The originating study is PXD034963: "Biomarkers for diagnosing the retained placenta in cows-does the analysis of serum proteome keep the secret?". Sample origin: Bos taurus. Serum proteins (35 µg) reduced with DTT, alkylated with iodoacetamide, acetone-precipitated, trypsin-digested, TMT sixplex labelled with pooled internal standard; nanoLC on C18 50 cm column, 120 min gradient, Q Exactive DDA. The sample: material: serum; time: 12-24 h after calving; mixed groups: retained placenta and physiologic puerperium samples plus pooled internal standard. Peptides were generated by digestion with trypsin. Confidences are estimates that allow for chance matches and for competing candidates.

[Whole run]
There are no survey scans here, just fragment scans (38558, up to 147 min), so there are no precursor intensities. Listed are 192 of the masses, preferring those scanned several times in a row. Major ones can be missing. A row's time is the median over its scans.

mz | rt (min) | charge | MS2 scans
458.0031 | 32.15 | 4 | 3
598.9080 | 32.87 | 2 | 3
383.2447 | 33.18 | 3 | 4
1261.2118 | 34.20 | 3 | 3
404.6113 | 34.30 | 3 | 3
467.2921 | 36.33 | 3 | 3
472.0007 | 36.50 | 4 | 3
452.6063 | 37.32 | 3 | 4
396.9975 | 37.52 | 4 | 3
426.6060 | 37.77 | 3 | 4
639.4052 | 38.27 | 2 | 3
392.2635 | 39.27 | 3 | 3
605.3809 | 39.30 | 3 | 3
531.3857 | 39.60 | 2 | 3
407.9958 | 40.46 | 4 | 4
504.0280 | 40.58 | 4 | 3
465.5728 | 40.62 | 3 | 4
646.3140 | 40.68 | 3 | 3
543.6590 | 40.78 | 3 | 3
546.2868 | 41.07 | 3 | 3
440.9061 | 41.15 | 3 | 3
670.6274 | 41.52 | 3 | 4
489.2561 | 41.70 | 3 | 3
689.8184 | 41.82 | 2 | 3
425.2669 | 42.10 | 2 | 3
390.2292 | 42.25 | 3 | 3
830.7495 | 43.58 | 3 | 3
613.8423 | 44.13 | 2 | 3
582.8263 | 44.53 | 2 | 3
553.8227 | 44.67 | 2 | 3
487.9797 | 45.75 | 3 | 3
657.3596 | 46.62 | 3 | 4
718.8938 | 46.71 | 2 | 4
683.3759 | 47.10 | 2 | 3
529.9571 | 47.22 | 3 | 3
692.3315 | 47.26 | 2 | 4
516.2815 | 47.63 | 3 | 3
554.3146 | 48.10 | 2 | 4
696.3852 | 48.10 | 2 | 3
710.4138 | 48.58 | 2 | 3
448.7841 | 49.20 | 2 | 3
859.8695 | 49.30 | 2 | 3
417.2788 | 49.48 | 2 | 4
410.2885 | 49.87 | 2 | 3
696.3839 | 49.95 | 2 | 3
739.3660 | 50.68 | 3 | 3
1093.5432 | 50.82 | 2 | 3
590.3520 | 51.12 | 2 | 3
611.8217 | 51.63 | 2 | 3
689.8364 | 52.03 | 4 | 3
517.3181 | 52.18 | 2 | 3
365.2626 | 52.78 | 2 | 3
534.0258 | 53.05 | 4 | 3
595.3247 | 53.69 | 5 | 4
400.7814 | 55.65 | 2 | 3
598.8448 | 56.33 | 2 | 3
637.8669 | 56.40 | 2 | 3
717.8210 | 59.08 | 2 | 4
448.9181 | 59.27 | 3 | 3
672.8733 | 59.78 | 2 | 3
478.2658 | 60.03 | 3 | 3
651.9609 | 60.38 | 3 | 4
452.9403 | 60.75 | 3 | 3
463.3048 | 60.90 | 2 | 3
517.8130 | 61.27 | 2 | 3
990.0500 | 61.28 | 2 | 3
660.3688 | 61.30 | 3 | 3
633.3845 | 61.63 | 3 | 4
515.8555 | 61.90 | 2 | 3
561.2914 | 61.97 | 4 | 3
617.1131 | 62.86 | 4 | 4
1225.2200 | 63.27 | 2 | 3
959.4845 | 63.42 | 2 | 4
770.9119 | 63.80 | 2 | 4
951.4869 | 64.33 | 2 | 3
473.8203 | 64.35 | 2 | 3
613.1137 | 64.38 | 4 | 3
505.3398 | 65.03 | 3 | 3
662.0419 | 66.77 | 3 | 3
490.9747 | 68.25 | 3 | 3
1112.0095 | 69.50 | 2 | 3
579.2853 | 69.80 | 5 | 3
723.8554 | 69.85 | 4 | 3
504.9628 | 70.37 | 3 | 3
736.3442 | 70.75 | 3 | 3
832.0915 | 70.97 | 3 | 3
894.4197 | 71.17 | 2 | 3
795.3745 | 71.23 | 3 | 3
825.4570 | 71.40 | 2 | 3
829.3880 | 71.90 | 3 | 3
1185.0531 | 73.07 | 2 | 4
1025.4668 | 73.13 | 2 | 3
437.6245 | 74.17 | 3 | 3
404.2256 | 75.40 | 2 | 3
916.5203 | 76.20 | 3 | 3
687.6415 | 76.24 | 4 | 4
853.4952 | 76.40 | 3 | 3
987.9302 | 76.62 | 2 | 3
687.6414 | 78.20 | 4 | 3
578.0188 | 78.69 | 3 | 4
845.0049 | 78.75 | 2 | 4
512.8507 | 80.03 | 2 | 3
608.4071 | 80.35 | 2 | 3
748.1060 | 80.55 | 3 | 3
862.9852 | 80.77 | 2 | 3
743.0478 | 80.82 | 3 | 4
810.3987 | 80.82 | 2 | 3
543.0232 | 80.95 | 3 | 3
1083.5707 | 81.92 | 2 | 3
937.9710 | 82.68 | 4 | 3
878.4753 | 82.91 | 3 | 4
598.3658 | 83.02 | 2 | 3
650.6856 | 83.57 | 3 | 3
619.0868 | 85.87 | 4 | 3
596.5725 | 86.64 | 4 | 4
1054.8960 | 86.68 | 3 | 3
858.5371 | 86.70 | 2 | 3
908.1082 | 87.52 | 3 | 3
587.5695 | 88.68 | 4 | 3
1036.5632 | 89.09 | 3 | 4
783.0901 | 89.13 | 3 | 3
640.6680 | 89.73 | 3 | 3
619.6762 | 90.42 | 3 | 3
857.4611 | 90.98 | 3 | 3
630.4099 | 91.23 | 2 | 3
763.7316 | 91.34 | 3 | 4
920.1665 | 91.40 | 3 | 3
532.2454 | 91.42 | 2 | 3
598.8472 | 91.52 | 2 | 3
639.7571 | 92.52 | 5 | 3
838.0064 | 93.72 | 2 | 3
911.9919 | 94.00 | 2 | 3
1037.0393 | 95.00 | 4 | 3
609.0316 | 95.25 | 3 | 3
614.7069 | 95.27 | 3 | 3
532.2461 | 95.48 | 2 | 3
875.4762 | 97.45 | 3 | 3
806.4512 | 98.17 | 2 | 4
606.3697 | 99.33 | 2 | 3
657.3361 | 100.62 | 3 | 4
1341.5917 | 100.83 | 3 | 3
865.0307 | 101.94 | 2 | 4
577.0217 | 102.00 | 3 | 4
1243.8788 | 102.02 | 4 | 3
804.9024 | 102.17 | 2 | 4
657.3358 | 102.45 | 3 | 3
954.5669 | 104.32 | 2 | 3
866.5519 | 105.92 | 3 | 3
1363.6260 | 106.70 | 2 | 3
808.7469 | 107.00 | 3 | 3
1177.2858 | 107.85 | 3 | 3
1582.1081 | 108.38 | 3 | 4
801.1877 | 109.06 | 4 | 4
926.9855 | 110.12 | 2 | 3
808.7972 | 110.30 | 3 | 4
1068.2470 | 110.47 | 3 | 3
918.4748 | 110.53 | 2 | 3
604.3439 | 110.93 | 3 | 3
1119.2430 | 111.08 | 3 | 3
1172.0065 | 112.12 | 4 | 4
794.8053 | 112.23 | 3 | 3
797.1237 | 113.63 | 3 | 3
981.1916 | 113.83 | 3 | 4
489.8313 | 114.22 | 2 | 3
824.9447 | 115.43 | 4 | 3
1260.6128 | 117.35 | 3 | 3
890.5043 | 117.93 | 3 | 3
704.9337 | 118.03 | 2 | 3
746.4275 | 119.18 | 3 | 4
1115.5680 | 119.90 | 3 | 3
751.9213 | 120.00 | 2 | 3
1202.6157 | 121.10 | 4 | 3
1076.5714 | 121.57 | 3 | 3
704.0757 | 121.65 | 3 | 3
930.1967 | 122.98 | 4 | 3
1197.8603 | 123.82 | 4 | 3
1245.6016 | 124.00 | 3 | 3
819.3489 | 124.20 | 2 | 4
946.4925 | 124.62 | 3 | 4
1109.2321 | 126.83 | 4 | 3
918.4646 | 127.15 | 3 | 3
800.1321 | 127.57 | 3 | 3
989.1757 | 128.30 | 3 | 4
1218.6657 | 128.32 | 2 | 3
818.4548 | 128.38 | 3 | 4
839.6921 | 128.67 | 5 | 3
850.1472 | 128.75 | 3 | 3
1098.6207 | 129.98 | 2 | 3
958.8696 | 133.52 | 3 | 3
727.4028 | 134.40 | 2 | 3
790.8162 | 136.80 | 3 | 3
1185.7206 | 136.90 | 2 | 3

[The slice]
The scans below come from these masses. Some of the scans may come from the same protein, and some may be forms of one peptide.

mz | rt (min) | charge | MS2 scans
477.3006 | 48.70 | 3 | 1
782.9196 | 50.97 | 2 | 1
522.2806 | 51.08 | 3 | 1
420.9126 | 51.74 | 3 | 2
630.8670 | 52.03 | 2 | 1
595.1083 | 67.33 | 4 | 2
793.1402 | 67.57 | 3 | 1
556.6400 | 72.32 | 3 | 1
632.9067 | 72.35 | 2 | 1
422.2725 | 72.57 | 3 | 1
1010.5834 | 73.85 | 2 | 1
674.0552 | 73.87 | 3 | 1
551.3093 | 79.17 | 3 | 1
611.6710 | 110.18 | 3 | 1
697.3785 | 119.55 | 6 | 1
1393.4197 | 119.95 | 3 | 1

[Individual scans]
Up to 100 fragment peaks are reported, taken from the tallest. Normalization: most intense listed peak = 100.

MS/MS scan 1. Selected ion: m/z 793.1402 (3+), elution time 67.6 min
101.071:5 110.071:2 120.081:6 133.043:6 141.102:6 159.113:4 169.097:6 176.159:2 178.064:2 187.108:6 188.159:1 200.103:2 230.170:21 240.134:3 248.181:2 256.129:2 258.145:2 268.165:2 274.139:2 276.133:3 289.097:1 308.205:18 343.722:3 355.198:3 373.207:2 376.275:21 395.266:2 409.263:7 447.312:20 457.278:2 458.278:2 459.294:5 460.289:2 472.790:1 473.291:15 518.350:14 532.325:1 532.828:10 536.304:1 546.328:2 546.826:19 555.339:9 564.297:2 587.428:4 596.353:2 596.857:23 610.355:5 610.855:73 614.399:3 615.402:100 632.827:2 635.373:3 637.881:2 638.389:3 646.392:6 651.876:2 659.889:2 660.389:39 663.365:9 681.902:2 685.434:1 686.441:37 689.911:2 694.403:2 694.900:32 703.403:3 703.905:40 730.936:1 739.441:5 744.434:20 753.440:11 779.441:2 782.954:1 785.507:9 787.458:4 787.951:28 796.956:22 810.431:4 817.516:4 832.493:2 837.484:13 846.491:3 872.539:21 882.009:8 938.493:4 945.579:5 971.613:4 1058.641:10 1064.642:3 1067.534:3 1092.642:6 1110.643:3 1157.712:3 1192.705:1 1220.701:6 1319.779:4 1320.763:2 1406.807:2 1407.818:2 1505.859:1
Peptide call: [+229.1629]-K[+229.1629]TEQFQVSVSVAPAAK[+229.1629] (0.99)
Protein: Inter-alpha-trypsin inhibitor heavy chain H4 (ITIH4, Q3T052)
Labelled peaks:
m/z 615.402: y4
m/z 610.855: b6²⁺
m/z 703.905: b8²⁺
m/z 660.389: b7²⁺
m/z 686.441: y5
m/z 694.900: b8-H2O²⁺
m/z 787.951: b10-H2O²⁺
m/z 796.956: b10²⁺
m/z 872.539: y7
m/z 376.275: y1
m/z 230.170: tag ion
m/z 447.312: y2
m/z 744.434: b9-H2O²⁺
m/z 546.826: b5²⁺
m/z 308.205: y4²⁺
m/z 473.291: b4²⁺
m/z 518.350: y3
m/z 837.484: b11-H2O²⁺
m/z 753.440: b9²⁺
m/z 1058.641: y9
m/z 785.507: y6
m/z 882.009: b12²⁺
m/z 409.263: b3²⁺
m/z 169.097: AP internal
m/z 141.102: AP-CO internal
m/z 1220.701: b6
m/z 187.108: VS internal
m/z 1092.642: b5
m/z 120.081: imm F
m/z 945.579: b4
m/z 101.071: imm Q
m/z 1319.779: b7
m/z 971.613: y8
m/z 587.428: b1
m/z 787.458: p-NH3³⁺
m/z 159.113: VS-CO internal
m/z 817.516: b3
m/z 276.133: QF internal
m/z 846.491: b11²⁺
m/z 343.722: y5²⁺
m/z 240.134: APA internal
m/z 1064.642: a5
m/z 355.198: SVAP internal
m/z 1157.712: y10
m/z 256.129: SVS-H2O internal
m/z 274.139: SVS internal
m/z 258.145: SVA internal
m/z 268.165: VAP internal
m/z 651.876: b7-NH3²⁺
m/z 1407.818: b8 13C
m/z 1406.807: b8
m/z 373.207: VSVS internal
m/z 1505.859: b9
m/z 1192.705: a6

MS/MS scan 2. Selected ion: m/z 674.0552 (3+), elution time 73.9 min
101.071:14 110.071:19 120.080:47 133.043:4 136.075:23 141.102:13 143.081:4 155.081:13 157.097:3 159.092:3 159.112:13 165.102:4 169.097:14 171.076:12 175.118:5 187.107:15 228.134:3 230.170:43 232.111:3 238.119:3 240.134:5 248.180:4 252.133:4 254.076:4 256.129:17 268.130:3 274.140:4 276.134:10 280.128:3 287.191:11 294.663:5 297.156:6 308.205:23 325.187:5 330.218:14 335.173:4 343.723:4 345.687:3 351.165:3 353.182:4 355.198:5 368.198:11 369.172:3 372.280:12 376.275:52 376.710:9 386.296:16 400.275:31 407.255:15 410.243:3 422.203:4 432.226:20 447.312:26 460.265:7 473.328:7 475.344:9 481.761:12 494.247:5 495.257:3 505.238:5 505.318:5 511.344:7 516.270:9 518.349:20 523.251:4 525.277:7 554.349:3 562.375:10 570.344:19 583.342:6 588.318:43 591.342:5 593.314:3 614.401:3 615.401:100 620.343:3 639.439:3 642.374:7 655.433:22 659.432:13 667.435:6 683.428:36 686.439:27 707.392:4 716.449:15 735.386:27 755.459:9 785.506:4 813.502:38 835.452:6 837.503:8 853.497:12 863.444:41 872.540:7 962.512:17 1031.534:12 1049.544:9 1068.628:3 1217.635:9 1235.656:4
Against scan 1, the neutral mass is about 357.26 Da lighter. The peaks in common include scan 1's y2, y3, y4, y4²⁺, y5, y5²⁺, y6 and y7. Moved by the same mass: that scan's b4 to 588.318 (b3 here), b5 to 735.386 (b4 here), b6 to 863.444 (b5 here), b7 to 962.512 (b6 here), b8 to 1049.544 (b7 here).
Peptide call: [+229.1629]-TEQFQVSVSVAPAAK[+229.1629] (0.99)
Protein: Inter-alpha-trypsin inhibitor heavy chain H4 (ITIH4, Q3T052)
Labelled peaks:
m/z 615.401: y4
m/z 376.275: y1
m/z 120.080: imm F
m/z 588.318: b3
m/z 230.170: tag ion
m/z 863.444: b5
m/z 686.439: y5
m/z 735.386: b4
m/z 447.312: y2
m/z 308.205: y4²⁺
m/z 518.349: y3
m/z 962.512: b6
m/z 256.129: SVS-H2O internal
m/z 187.107: VS internal
m/z 169.097: AP internal
m/z 101.071: imm Q
m/z 141.102: AP-CO internal
m/z 159.112: VS-CO internal
m/z 1031.534: b7-H2O
m/z 276.134: QF internal
m/z 1217.635: b9-H2O
m/z 1049.544: b7
m/z 872.540: y7
m/z 835.452: a5
m/z 240.134: APA internal
m/z 355.198: SVAP internal
m/z 707.392: a4
m/z 274.140: SVS internal
m/z 343.723: y5²⁺
m/z 143.081: AA internal
m/z 785.506: y6
m/z 1235.656: b9
m/z 228.134: QV internal

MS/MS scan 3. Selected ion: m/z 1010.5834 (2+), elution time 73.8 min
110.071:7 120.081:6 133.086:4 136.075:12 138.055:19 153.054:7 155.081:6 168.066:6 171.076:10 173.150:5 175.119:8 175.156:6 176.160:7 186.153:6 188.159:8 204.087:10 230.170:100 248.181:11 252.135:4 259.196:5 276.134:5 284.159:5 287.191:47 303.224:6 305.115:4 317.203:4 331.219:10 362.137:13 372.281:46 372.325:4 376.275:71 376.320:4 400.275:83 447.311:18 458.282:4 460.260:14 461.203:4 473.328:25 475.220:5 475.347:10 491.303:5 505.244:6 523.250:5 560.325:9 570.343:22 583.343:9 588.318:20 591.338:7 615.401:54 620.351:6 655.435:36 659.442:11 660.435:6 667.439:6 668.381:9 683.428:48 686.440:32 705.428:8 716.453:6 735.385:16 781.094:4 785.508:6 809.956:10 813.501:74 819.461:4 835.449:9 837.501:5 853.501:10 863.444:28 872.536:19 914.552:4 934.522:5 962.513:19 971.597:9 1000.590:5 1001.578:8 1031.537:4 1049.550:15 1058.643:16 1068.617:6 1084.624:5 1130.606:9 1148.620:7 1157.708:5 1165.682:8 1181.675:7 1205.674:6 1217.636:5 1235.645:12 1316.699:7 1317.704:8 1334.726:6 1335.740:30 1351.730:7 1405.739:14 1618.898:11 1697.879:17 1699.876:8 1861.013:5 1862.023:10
The same neutral mass as scan 2, at another charge and at about the same time. The peaks in common include that scan's b7, b9, y1, y2, y4, y5, y6 and y7.
Peptide call: [+229.1629]-TEQFQVSVSVAPAAK[+229.1629] (0.90)
Protein: Inter-alpha-trypsin inhibitor heavy chain H4 (ITIH4, Q3T052)
Labelled peaks:
m/z 230.170: tag ion
m/z 376.275: y1
m/z 615.401: y4
m/z 686.440: y5
m/z 863.444: b5
m/z 588.318: b3
m/z 962.513: b6
m/z 872.536: y7
m/z 447.311: y2
m/z 735.385: b4
m/z 1058.643: y9
m/z 1049.550: b7
m/z 1405.739: b11
m/z 460.260: b2
m/z 1235.645: b9
m/z 331.219: b1
m/z 971.597: y8
m/z 560.325: a3
m/z 835.449: a5
m/z 1130.606: b8-H2O
m/z 1001.578: p-H2O²⁺
m/z 1317.704: b10-H2O 13C
m/z 1148.620: b8
m/z 1316.699: b10-H2O
m/z 785.508: y6
m/z 120.081: imm F
m/z 303.224: a1
m/z 1334.726: b10
m/z 1157.708: y10
m/z 1217.636: b9-H2O
m/z 934.522: a6
m/z 1031.537: b7-H2O

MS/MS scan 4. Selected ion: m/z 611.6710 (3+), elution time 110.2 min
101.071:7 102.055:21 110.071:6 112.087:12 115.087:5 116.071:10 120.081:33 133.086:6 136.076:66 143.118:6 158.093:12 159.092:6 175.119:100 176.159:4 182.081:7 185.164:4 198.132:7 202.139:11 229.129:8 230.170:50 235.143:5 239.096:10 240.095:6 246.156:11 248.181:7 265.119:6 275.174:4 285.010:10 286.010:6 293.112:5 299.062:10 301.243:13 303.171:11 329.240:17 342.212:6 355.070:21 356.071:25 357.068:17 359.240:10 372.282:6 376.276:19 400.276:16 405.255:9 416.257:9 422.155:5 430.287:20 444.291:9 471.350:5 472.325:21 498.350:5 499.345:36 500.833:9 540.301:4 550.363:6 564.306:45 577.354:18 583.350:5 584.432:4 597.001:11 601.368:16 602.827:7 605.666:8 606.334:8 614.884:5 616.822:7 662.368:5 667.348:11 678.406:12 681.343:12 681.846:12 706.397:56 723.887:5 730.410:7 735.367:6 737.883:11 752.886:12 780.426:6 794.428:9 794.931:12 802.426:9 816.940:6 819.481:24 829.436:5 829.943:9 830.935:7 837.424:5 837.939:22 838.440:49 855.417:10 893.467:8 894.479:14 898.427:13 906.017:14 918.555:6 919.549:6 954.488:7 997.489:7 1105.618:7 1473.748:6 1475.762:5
Peptide call: [+229.1629]-VTFELVYEELLAR with a sodium ion in place of a proton (+21.982 Da) (unlocalised) (0.90)
Protein: Inter-alpha-trypsin inhibitor heavy chain H4 (ITIH4, Q3T052)
Labelled peaks:
m/z 175.119: y1
m/z 136.076: imm Y
m/z 706.397: b4
m/z 230.170: tag ion
m/z 564.306: y9²⁺
m/z 120.081: imm F
m/z 819.481: b5
m/z 472.325: y4
m/z 102.055: imm E
m/z 430.287: b2
m/z 577.354: b3
m/z 329.240: b1
m/z 601.368: y5
m/z 898.427: y7-NH3
m/z 301.243: a1
m/z 158.093: y1-NH3
m/z 752.886: y12²⁺
m/z 678.406: a4
m/z 112.087: imm R-NH3
m/z 246.156: y2
m/z 359.240: y3
m/z 605.666: p-H2O³⁺
m/z 229.129: y2-NH3
m/z 997.489: y8-NH3
m/z 918.555: b6
m/z 342.212: y3-NH3
m/z 735.367: y6-NH3
m/z 583.350: y5-H2O

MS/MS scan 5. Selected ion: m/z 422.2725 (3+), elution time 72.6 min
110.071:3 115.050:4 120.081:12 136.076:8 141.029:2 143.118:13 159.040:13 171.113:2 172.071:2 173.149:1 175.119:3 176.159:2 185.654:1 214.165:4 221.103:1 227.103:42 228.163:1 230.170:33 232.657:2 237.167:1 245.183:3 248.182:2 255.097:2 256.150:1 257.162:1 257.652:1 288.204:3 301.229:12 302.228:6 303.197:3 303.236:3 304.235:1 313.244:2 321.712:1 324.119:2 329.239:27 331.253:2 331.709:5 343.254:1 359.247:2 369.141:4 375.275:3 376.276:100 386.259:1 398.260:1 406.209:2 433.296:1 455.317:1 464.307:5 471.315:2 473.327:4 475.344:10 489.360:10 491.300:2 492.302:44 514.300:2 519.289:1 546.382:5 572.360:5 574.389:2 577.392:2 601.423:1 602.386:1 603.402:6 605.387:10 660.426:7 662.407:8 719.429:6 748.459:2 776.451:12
Peptide call: [+229.1629]-VYLGGGLK[+229.1629] (0.99)
Protein: a variant or close relative of Inter-alpha-trypsin inhibitor heavy chain H4 (ITIH4, Q3T052)
Labelled peaks:
m/z 376.276: y1
m/z 492.302: b2
m/z 230.170: tag ion
m/z 329.239: b1
m/z 143.118: LG-CO internal
m/z 776.451: b6
m/z 605.387: b3
m/z 489.360: y2
m/z 136.076: imm Y
m/z 662.407: b4
m/z 660.426: y5
m/z 719.429: b5
m/z 603.402: y4
m/z 546.382: y3
m/z 464.307: a2
m/z 115.050: GG internal
m/z 245.183: y2²⁺
m/z 359.247: y1-NH3
m/z 171.113: LG internal
m/z 577.392: a3
m/z 748.459: a6
m/z 172.071: GGG internal

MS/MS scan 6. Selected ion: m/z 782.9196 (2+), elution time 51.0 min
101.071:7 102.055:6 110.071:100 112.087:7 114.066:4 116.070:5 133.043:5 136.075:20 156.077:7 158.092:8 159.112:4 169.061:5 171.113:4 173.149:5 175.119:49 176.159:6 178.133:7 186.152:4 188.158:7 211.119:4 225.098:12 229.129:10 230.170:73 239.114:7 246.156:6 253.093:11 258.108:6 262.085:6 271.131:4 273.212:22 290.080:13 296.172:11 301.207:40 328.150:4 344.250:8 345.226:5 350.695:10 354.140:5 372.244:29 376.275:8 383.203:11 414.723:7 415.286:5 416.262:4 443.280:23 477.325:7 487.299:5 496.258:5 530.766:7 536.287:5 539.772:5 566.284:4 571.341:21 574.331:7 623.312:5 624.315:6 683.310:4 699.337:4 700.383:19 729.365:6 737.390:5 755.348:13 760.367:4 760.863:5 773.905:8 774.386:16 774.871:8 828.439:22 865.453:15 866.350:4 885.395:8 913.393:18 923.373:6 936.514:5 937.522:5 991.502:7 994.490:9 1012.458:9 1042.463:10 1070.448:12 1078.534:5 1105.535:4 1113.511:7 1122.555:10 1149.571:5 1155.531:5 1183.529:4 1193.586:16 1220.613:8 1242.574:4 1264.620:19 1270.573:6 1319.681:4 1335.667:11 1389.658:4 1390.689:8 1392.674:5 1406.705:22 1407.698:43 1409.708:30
Peptide call: [+229.1629]-AAAQEQYSAAVAR (0.99)
Protein: Inter-alpha-trypsin inhibitor heavy chain H4 (ITIH4, Q3T052)
Labelled peaks:
m/z 230.170: tag ion
m/z 175.119: y1
m/z 301.207: b1
m/z 372.244: b2
m/z 443.280: b3
m/z 828.439: b6
m/z 273.212: a1
m/z 571.341: b4
m/z 136.075: imm Y
m/z 700.383: b5
m/z 1264.620: y12
m/z 1193.586: y11
m/z 865.453: y8
m/z 229.129: y2-NH3
m/z 1122.555: y10
m/z 994.490: y9
m/z 344.250: a2
m/z 773.905: p-H2O²⁺
m/z 158.092: y1-NH3
m/z 1220.613: b10
m/z 112.087: imm R-NH3
m/z 574.331: y6
m/z 101.071: imm Q
m/z 991.502: b7
m/z 246.156: y2
m/z 102.055: imm E
m/z 1149.571: b9
m/z 1078.534: b8
m/z 415.286: a3
m/z 345.226: y3
m/z 487.299: y5
m/z 737.390: y7
m/z 416.262: y4
m/z 1319.681: b11
m/z 1105.535: y10-NH3

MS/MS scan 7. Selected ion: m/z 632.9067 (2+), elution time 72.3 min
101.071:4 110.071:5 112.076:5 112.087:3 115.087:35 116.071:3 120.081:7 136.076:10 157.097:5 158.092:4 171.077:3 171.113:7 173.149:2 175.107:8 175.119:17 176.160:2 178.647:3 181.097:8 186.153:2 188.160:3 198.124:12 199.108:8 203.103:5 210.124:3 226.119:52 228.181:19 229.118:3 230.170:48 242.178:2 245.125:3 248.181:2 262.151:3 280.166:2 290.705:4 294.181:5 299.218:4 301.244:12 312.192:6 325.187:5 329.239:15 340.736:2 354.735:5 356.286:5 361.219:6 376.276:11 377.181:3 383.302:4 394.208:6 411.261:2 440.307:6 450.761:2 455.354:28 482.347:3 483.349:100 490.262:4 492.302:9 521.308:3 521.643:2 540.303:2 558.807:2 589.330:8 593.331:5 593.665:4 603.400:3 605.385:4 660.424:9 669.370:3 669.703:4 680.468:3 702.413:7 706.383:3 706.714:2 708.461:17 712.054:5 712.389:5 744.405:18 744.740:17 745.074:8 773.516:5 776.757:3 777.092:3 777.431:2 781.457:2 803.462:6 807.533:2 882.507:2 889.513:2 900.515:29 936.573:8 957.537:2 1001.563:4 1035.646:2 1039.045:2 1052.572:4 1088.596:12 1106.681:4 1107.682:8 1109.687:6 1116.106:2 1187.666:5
The same neutral mass as scan 5, in a different charge state and at about the same time. Recurring here: scan 5's b1, b2, b3, y1, y4 and y5.
Peptide call: [+229.1629]-VYLGGGLK[+229.1629] (0.90)
Protein: a variant or close relative of Inter-alpha-trypsin inhibitor heavy chain H4 (ITIH4, Q3T052)
Labelled peaks:
m/z 230.170: tag ion
m/z 329.239: b1
m/z 301.244: a1
m/z 376.276: y1
m/z 136.076: imm Y
m/z 492.302: b2
m/z 660.424: y5
m/z 936.573: y7
m/z 605.385: b3
m/z 603.400: y4

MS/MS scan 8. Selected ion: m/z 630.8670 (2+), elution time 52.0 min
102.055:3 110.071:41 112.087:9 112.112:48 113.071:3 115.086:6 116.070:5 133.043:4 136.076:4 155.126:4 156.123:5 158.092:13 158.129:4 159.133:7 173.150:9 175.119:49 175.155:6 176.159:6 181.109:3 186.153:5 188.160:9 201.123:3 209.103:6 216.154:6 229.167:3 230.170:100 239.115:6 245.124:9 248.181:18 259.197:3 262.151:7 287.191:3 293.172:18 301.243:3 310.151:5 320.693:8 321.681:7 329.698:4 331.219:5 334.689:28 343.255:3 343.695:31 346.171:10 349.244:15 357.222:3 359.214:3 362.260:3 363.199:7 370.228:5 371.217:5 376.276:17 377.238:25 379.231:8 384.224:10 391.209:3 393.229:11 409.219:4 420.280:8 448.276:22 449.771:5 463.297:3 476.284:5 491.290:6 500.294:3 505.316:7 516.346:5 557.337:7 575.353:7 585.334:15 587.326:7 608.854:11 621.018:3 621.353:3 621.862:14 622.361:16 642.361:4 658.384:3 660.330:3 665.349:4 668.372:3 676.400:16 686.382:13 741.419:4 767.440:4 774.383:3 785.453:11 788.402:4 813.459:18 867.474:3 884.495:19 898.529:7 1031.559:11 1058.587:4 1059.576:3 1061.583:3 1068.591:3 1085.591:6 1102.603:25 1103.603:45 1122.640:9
Peptide call: [+229.1629]-FAHTVITSR (0.99)
Protein: Inter-alpha-trypsin inhibitor heavy chain H4 (ITIH4, Q3T052)
Labelled peaks:
m/z 230.170: tag ion
m/z 175.119: y1
m/z 110.071: imm H
m/z 343.695: b4²⁺
m/z 334.689: b4-H2O²⁺
m/z 377.238: b1
m/z 448.276: b2
m/z 884.495: y8
m/z 813.459: y7
m/z 622.361: p-H2O²⁺ 13C
m/z 676.400: y6
m/z 349.244: a1
m/z 585.334: b3
m/z 621.862: p-H2O²⁺
m/z 158.092: y1-NH3
m/z 686.382: b4
m/z 393.229: b5²⁺
m/z 785.453: b5
m/z 384.224: b5-H2O²⁺
m/z 346.171: y3-NH3
m/z 245.124: y2-NH3
m/z 112.087: imm R-NH3
m/z 420.280: a2
m/z 575.353: y5
m/z 262.151: y2
m/z 363.199: y3
m/z 898.529: b6
m/z 557.337: a3
m/z 209.103: AH internal
m/z 491.290: b7-H2O²⁺
m/z 239.115: HT internal
m/z 310.151: AHT internal
m/z 476.284: y4
m/z 449.771: b6²⁺
m/z 329.698: y6-H2O²⁺
m/z 767.440: b5-H2O
m/z 409.219: AHTV internal
m/z 668.372: b4-H2O
m/z 867.474: y8-NH3
m/z 658.384: y6-H2O
m/z 500.294: b7²⁺
m/z 181.109: AH-CO internal
m/z 201.123: TV internal

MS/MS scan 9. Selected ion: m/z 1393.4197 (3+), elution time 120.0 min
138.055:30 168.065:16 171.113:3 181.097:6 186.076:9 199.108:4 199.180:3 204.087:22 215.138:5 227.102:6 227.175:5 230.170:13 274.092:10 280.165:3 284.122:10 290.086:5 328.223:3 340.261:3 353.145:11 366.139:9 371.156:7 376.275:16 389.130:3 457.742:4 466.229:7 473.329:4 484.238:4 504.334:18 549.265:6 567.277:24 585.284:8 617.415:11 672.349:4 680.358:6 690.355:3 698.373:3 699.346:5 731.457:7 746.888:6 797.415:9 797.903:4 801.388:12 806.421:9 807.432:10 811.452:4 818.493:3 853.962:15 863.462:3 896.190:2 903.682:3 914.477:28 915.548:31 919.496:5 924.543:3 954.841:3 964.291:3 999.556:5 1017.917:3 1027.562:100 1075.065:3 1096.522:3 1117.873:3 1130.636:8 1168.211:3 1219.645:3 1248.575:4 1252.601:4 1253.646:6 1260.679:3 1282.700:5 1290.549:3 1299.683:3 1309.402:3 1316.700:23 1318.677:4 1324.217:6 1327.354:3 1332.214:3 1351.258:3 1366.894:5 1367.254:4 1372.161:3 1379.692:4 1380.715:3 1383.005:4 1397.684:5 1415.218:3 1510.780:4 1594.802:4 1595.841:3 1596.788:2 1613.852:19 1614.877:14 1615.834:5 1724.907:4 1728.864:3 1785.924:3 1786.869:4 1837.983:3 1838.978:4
Peptide call: [+229.1629]-ANQEELLPEGSITLIILLTDGDPTVGETNPSNIQK[+229.1629] (0.99)
Protein: a variant or close relative of Inter-alpha-trypsin inhibitor heavy chain H4 (ITIH4, Q3T052)
Labelled peaks:
m/z 1027.562: b7
m/z 915.548: y6
m/z 914.477: b6
m/z 1316.700: y10
m/z 1613.852: y13
m/z 504.334: y2
m/z 376.275: y1
m/z 230.170: tag ion
m/z 801.388: b5
m/z 617.415: y3
m/z 284.122: PEG internal
m/z 807.432: y13²⁺
m/z 585.284: PEGSIT internal
m/z 1130.636: y8
m/z 371.156: PEGS internal
m/z 731.457: y4
m/z 227.102: PE internal
m/z 1253.646: b9
m/z 181.097: PT-H2O internal
m/z 227.175: LL internal
m/z 1397.684: b11
m/z 999.556: a7
m/z 215.138: IT internal
m/z 1724.907: b14
m/z 1510.780: b12
m/z 672.349: b4
m/z 484.238: PEGSI internal
m/z 1838.978: b15 13C
m/z 1594.802: b13-NH3
m/z 1379.692: b11-H2O
m/z 199.108: PT internal
m/z 818.493: y5
m/z 1785.924: y15
m/z 1728.864: y14
m/z 1595.841: y13-H2O
m/z 389.130: TDGD internal
m/z 199.180: LL-CO internal
m/z 328.223: ITL internal
m/z 1299.683: y10-NH3
m/z 171.113: PT-CO internal
m/z 1837.983: b15

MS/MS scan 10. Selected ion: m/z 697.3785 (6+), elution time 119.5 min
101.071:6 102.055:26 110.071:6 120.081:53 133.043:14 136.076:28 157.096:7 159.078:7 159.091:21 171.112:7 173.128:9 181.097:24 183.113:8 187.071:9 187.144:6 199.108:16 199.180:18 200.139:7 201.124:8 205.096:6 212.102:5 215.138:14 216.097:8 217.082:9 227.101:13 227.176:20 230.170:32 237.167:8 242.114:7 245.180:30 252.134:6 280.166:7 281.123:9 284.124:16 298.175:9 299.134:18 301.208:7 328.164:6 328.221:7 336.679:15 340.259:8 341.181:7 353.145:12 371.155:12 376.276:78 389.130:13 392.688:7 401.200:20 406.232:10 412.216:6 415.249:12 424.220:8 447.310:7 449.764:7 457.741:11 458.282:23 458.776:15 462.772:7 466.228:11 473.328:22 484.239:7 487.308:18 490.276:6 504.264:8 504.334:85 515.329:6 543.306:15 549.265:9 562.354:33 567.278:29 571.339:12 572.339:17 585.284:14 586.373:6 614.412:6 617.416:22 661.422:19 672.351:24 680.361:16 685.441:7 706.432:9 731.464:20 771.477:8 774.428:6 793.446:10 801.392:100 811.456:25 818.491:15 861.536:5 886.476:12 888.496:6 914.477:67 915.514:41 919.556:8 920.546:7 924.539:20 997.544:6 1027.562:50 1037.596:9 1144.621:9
Compared with scan 9, the neutral mass is about 0.99 Da heavier. The peaks in common include that scan's b5, b6, b7, y1, y2, y3, y4 and y5.
Peptide call: [+229.1629]-ANQEELLPEGSITLIILLTDGDPTVGETN[+0.9840]PSNIQK[+229.1629] (0.50); alternatively [+229.1629]-ANQEELLPEGSITLIILLTDGDPTVGETNPSNIQK[+229.1629] picked at isotope +1 (0.40)
A deamidated peptide is hard to tell from a heavier isotope of the unmodified one.
Protein: a variant or close relative of Inter-alpha-trypsin inhibitor heavy chain H4 (ITIH4, Q3T052)
Labelled peaks, assuming the first:
m/z 801.392: b5
m/z 504.334: y2
m/z 376.276: y1
m/z 914.477: b6
m/z 1027.562: b7
m/z 230.170: tag ion
m/z 102.055: imm E
m/z 672.351: b4
m/z 458.282: y6²⁺
m/z 617.416: y3
m/z 731.464: y4
m/z 299.134: PSN internal
m/z 487.308: y2-NH3
m/z 284.124: PEG internal
m/z 543.306: b3
m/z 818.491: y5
m/z 585.284: PEGSIT internal
m/z 389.130: TDGD internal
m/z 371.155: PEGS internal
m/z 415.249: b2
m/z 298.175: PTV internal
m/z 281.123: PSN-H2O internal
m/z 340.259: LII internal
m/z 449.764: y6-NH3²⁺
m/z 484.239: PEGSI internal
m/z 301.208: b1
m/z 328.221: ITL internal
m/z 280.166: PTV-H2O internal
m/z 101.071: imm Q
m/z 412.216: PSNI internal

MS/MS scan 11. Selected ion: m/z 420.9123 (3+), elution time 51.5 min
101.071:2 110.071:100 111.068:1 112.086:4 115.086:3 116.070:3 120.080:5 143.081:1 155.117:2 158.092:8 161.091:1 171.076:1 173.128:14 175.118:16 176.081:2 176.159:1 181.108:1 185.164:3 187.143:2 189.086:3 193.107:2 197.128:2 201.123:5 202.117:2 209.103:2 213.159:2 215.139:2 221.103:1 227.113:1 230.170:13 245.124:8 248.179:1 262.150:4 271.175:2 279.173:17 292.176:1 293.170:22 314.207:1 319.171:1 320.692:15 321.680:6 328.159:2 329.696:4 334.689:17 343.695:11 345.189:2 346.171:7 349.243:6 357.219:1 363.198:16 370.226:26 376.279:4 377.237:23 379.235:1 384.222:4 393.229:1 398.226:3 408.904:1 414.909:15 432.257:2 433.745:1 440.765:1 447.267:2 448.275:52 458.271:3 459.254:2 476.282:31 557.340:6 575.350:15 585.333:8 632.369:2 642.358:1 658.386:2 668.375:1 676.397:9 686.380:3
The same neutral mass as scan 8, at another charge. The peaks in common include that scan's b4²⁺, b5²⁺, y1, y2, y3, y4, y5 and y6.
Peptide call: [+229.1629]-FAHTVITSR (0.99)
Protein: Inter-alpha-trypsin inhibitor heavy chain H4 (ITIH4, Q3T052)
Labelled peaks:
m/z 110.071: imm H
m/z 448.275: b2
m/z 476.282: y4
m/z 377.237: b1
m/z 293.170: b3²⁺
m/z 334.689: b4-H2O²⁺
m/z 279.173: y5-H2O²⁺
m/z 363.198: y3
m/z 175.118: y1
m/z 414.909: p-H2O³⁺
m/z 575.350: y5
m/z 173.128: TV-CO internal
m/z 230.170: tag ion
m/z 343.695: b4²⁺
m/z 676.397: y6
m/z 245.124: y2-NH3
m/z 585.333: b3
m/z 158.092: y1-NH3
m/z 346.171: y3-NH3
m/z 349.243: a1
m/z 557.340: a3
m/z 201.123: TV internal
m/z 120.080: imm F
m/z 262.150: y2
m/z 329.696: y6-H2O²⁺
m/z 384.222: b5-H2O²⁺
m/z 112.086: imm R-NH3
m/z 185.164: VI-CO internal
m/z 686.380: b4
m/z 398.226: y7-H2O²⁺
m/z 458.271: y4-H2O
m/z 189.086: TS internal
m/z 459.254: y4-NH3
m/z 213.159: VI internal
m/z 658.386: y6-H2O
m/z 209.103: AH internal
m/z 187.143: IT-CO internal
m/z 215.139: IT internal
m/z 197.128: IT-H2O internal
m/z 345.189: y3-H2O
m/z 433.745: y8-H2O²⁺
m/z 161.091: TS-CO internal
m/z 668.375: b4-H2O
m/z 393.229: b5²⁺
m/z 181.108: AH-CO internal
m/z 314.207: TVI internal
m/z 171.076: TS-H2O internal
m/z 440.765: b6-H2O²⁺

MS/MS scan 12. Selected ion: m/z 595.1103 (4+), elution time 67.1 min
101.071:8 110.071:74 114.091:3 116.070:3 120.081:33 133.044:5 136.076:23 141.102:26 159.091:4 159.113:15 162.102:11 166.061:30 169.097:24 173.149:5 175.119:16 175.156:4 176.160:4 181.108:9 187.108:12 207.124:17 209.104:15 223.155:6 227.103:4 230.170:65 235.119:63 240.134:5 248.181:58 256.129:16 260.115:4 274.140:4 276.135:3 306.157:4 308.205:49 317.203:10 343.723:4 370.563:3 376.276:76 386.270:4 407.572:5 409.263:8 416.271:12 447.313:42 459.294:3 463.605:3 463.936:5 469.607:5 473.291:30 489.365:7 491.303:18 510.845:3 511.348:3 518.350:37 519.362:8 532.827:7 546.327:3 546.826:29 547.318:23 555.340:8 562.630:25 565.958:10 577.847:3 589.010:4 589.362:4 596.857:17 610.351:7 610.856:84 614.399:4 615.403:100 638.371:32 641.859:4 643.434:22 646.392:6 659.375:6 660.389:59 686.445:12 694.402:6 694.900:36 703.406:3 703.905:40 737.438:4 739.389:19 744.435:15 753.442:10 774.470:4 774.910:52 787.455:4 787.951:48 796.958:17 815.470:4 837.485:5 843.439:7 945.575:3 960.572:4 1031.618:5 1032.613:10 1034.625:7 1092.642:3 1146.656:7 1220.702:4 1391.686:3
The same neutral mass as scan 1, in a different charge state. Recurring here: that scan's b10²⁺, y1, y2, y3, y4, y4²⁺, y5 and y5²⁺.
Peptide call: [+229.1629]-K[+229.1629]TEQFQVSVSVAPAAK[+229.1629] (0.90)
Protein: Inter-alpha-trypsin inhibitor heavy chain H4 (ITIH4, Q3T052)
Labelled peaks:
m/z 615.403: y4
m/z 610.856: b6²⁺
m/z 376.276: y1
m/z 230.170: tag ion
m/z 660.389: b7²⁺
m/z 308.205: y4²⁺
m/z 787.951: b10-H2O²⁺
m/z 447.313: y2
m/z 703.905: b8²⁺
m/z 518.350: y3
m/z 694.900: b8-H2O²⁺
m/z 120.081: imm F
m/z 473.291: b4²⁺
m/z 546.826: b5²⁺
m/z 141.102: AP-CO internal
m/z 169.097: AP internal
m/z 796.958: b10²⁺
m/z 256.129: SVS-H2O internal
m/z 744.435: b9-H2O²⁺
m/z 159.113: VS-CO internal
m/z 187.108: VS internal
m/z 686.445: y5
m/z 753.442: b9²⁺
m/z 101.071: imm Q
m/z 409.263: b3²⁺
m/z 837.485: b11-H2O²⁺
m/z 240.134: APA internal
m/z 343.723: y5²⁺
m/z 274.140: SVS internal
m/z 1220.702: b6
m/z 276.135: QF internal
m/z 1092.642: b5
m/z 945.575: b4

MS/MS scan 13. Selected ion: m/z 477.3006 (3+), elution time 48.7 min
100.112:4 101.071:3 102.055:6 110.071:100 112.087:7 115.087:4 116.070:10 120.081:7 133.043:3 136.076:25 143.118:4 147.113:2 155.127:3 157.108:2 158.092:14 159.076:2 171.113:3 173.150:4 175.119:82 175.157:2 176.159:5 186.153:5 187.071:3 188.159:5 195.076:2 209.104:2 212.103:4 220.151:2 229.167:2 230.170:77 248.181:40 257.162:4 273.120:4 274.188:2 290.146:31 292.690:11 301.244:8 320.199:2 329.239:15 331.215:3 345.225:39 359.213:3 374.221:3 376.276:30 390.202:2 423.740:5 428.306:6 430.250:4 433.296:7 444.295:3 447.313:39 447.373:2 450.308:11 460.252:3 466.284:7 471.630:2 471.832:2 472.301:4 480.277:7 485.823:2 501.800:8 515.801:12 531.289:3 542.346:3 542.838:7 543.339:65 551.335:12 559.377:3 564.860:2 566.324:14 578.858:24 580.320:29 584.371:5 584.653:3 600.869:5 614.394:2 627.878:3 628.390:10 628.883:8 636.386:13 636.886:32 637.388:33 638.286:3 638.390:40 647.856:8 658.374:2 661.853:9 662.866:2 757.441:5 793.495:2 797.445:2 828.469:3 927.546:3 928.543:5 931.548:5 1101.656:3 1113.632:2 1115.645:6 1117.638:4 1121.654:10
Peptide call: [+229.1629]-VVNK[+229.1629]ADAVR (0.99)
Protein: Inter-alpha-trypsin inhibitor heavy chain H4 (ITIH4, Q3T052)
Labelled peaks:
m/z 175.119: y1
m/z 230.170: tag ion
m/z 543.339: b6²⁺
m/z 345.225: y3
m/z 578.858: b7²⁺
m/z 329.239: b1
m/z 158.092: y1-NH3
m/z 551.335: y8²⁺
m/z 450.308: b4²⁺
m/z 628.390: b8²⁺
m/z 301.244: a1
m/z 501.800: y7²⁺
m/z 112.087: imm R-NH3
m/z 428.306: b2
m/z 257.162: y2-NH3
m/z 460.252: y4
m/z 542.346: b3
m/z 531.289: y5
m/z 1101.656: y8
m/z 471.630: p-NH3³⁺
m/z 485.823: b5²⁺
m/z 658.374: NK[+229.1629]AD internal
m/z 274.188: y2
m/z 157.108: y1-H2O

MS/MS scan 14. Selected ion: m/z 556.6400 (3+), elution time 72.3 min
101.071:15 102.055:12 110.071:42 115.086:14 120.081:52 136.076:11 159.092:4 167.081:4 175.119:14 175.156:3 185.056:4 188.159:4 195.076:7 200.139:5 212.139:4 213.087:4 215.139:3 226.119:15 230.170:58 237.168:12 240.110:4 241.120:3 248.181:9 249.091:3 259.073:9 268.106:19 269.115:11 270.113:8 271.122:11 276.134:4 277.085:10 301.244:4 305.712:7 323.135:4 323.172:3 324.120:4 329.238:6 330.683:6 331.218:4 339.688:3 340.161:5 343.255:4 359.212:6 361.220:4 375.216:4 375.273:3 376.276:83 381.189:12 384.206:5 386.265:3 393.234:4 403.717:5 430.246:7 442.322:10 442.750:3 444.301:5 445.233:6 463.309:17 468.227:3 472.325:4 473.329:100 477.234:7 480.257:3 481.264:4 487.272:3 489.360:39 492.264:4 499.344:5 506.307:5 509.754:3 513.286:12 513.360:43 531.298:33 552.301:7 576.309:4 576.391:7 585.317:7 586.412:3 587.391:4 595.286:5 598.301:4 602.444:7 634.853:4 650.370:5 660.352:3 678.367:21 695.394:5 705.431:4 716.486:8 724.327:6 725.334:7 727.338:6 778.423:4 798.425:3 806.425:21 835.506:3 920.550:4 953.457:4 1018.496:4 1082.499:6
Peptide call: [+229.1629]-EATFQM[+15.9949]ELPK[+229.1629] (0.99)
Protein: Inter-alpha-trypsin inhibitor heavy chain H4 (ITIH4, Q3T052)
Labelled peaks:
m/z 473.329: y2
m/z 376.276: y1
m/z 230.170: tag ion
m/z 120.081: imm F
m/z 531.298: b3
m/z 806.425: b5
m/z 678.367: b4
m/z 101.071: imm Q
m/z 102.055: imm E
m/z 237.168: y2²⁺
m/z 513.286: b3-H2O
m/z 430.246: b2
m/z 1082.499: b7
m/z 359.212: b1
m/z 650.370: a4
m/z 331.218: a1
m/z 953.457: b6
m/z 586.412: y3
m/z 660.352: b4-H2O

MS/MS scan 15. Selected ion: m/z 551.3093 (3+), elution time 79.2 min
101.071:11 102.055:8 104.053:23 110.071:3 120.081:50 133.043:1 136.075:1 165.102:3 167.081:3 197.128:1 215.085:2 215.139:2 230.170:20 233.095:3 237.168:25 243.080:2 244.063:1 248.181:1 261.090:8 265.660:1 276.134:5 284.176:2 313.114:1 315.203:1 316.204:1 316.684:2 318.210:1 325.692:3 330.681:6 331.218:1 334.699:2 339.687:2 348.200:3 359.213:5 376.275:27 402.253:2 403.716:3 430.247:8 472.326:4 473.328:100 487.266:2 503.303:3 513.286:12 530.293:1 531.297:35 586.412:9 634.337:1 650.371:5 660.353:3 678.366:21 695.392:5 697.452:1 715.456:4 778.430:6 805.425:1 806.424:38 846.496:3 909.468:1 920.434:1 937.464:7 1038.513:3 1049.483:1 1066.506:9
Against scan 14, the neutral mass is about 15.99 Da lighter. The peaks in common include that scan's b2, b3, b4, b5, y1, y2, y2²⁺ and y3. Shifted by that mass: scan 14's b6 to 937.464, b7 to 1066.506.
Peptide call: [+229.1629]-EATFQMELPK[+229.1629] (0.99)
Protein: Inter-alpha-trypsin inhibitor heavy chain H4 (ITIH4, Q3T052)
Labelled peaks:
m/z 473.328: y2
m/z 120.081: imm F
m/z 806.424: b5
m/z 531.297: b3
m/z 376.275: y1
m/z 237.168: y2²⁺
m/z 104.053: imm M
m/z 678.366: b4
m/z 230.170: tag ion
m/z 513.286: b3-H2O
m/z 101.071: imm Q
m/z 1066.506: b7
m/z 586.412: y3
m/z 430.247: b2
m/z 102.055: imm E
m/z 261.090: ME internal
m/z 937.464: b6
m/z 778.430: a5
m/z 359.213: b1
m/z 276.134: FQ internal
m/z 650.371: a4
m/z 715.456: y4
m/z 660.353: b4-H2O
m/z 233.095: ME-CO internal
m/z 503.303: a3
m/z 846.496: y5
m/z 1038.513: a7
m/z 243.080: ME-H2O internal
m/z 402.253: a2
m/z 1049.483: b7-NH3
m/z 909.468: a6
m/z 331.218: a1
m/z 920.434: b6-NH3

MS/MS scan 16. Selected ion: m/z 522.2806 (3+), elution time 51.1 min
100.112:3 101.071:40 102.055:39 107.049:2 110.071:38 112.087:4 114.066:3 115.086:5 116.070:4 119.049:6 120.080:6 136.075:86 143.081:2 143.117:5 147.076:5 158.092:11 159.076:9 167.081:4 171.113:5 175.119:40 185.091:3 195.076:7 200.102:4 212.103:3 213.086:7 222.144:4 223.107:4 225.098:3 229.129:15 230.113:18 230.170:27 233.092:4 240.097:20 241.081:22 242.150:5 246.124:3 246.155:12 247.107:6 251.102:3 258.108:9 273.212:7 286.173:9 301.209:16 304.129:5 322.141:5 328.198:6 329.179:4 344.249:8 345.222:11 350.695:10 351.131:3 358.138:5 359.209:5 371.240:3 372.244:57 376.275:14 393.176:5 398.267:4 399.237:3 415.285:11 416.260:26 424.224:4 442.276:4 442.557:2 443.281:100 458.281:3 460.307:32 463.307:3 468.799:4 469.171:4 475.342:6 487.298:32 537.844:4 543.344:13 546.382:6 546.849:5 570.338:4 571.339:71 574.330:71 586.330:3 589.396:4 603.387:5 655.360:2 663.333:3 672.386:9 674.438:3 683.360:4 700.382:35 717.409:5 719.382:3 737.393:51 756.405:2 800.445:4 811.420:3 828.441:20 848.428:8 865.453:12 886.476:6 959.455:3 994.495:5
Same neutral mass as scan 6, in a different charge state and at about the same time. Shared peaks include scan 6's y2, y3, y4, y5, y6, y7, y8 and y9.
Peptide call: [+229.1629]-AAAQEQYSAAVAR (0.99)
Protein: Inter-alpha-trypsin inhibitor heavy chain H4 (ITIH4, Q3T052)
Labelled peaks:
m/z 443.281: b3
m/z 136.075: imm Y
m/z 574.330: y6
m/z 571.339: b4
m/z 372.244: b2
m/z 737.393: y7
m/z 175.119: y1
m/z 101.071: imm Q
m/z 102.055: imm E
m/z 700.382: b5
m/z 487.298: y5
m/z 230.170: tag ion
m/z 416.260: y4
m/z 240.097: QE-H2O internal
m/z 828.441: b6
m/z 230.113: SAA internal
m/z 301.209: b1
m/z 229.129: y2-NH3
m/z 543.344: a4
m/z 865.453: y8
m/z 246.155: y2
m/z 345.222: y3
m/z 415.285: a3
m/z 158.092: y1-NH3
m/z 159.076: SA internal
m/z 672.386: a5
m/z 258.108: QE internal
m/z 848.428: y8-NH3
m/z 344.249: a2
m/z 273.212: a1
m/z 328.198: y3-NH3
m/z 143.117: AV-CO internal
m/z 171.113: AV internal
m/z 994.495: y9
m/z 304.129: YSA-H2O internal
m/z 393.176: YSAA internal
m/z 242.150: AAV internal
m/z 322.141: YSA internal
m/z 115.086: AA-CO internal
m/z 329.179: SAAV internal
m/z 112.087: imm R-NH3
m/z 800.445: a6
m/z 233.092: YS-H2O internal
m/z 223.107: YS-CO internal
m/z 200.102: AQ internal
m/z 683.360: b5-NH3
m/z 424.224: y8-H2O²⁺
m/z 719.382: y7-H2O
m/z 212.103: SAA-H2O internal
m/z 251.102: YS internal
m/z 811.420: b6-NH3
m/z 399.237: y4-NH3
m/z 143.081: AA internal

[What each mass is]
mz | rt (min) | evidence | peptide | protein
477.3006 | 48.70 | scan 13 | [+229.1629]-VVNK[+229.1629]ADAVR | ITIH4
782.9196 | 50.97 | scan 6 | [+229.1629]-AAAQEQYSAAVAR | ITIH4
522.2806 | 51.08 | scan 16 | [+229.1629]-AAAQEQYSAAVAR | ITIH4
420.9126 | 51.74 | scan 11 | [+229.1629]-FAHTVITSR | ITIH4
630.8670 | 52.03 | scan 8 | [+229.1629]-FAHTVITSR | ITIH4
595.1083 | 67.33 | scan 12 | [+229.1629]-K[+229.1629]TEQFQVSVSVAPAAK[+229.1629] | ITIH4
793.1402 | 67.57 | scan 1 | [+229.1629]-K[+229.1629]TEQFQVSVSVAPAAK[+229.1629] | ITIH4
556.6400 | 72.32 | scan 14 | [+229.1629]-EATFQM[+15.9949]ELPK[+229.1629] | ITIH4
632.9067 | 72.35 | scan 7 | [+229.1629]-VYLGGGLK[+229.1629] | a variant or close relative of ITIH4
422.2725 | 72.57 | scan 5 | [+229.1629]-VYLGGGLK[+229.1629] | a variant or close relative of ITIH4
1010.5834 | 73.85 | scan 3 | [+229.1629]-TEQFQVSVSVAPAAK[+229.1629] | ITIH4
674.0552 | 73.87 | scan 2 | [+229.1629]-TEQFQVSVSVAPAAK[+229.1629] | ITIH4
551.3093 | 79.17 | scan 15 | [+229.1629]-EATFQMELPK[+229.1629] | ITIH4
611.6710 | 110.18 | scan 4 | [+229.1629]-VTFELVYEELLAR + a sodium ion in place of a proton (+21.982 Da) (site open) | ITIH4
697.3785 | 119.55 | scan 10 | [+229.1629]-ANQEELLPEGSITLIILLTDGDPTVGETN[+0.9840]PSNIQK[+229.1629] (uncertain) | a variant or close relative of ITIH4
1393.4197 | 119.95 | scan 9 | [+229.1629]-ANQEELLPEGSITLIILLTDGDPTVGETNPSNIQK[+229.1629] | a variant or close relative of ITIH4

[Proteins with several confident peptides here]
- Scans 1, 2, 3, 4, 5, 6, 7, 8, 9, 10, 11, 12, 13, 14, 15 and 16: 9 peptides of Inter-alpha-trypsin inhibitor heavy chain H4 (ITIH4, Q3T052) or of its close relatives.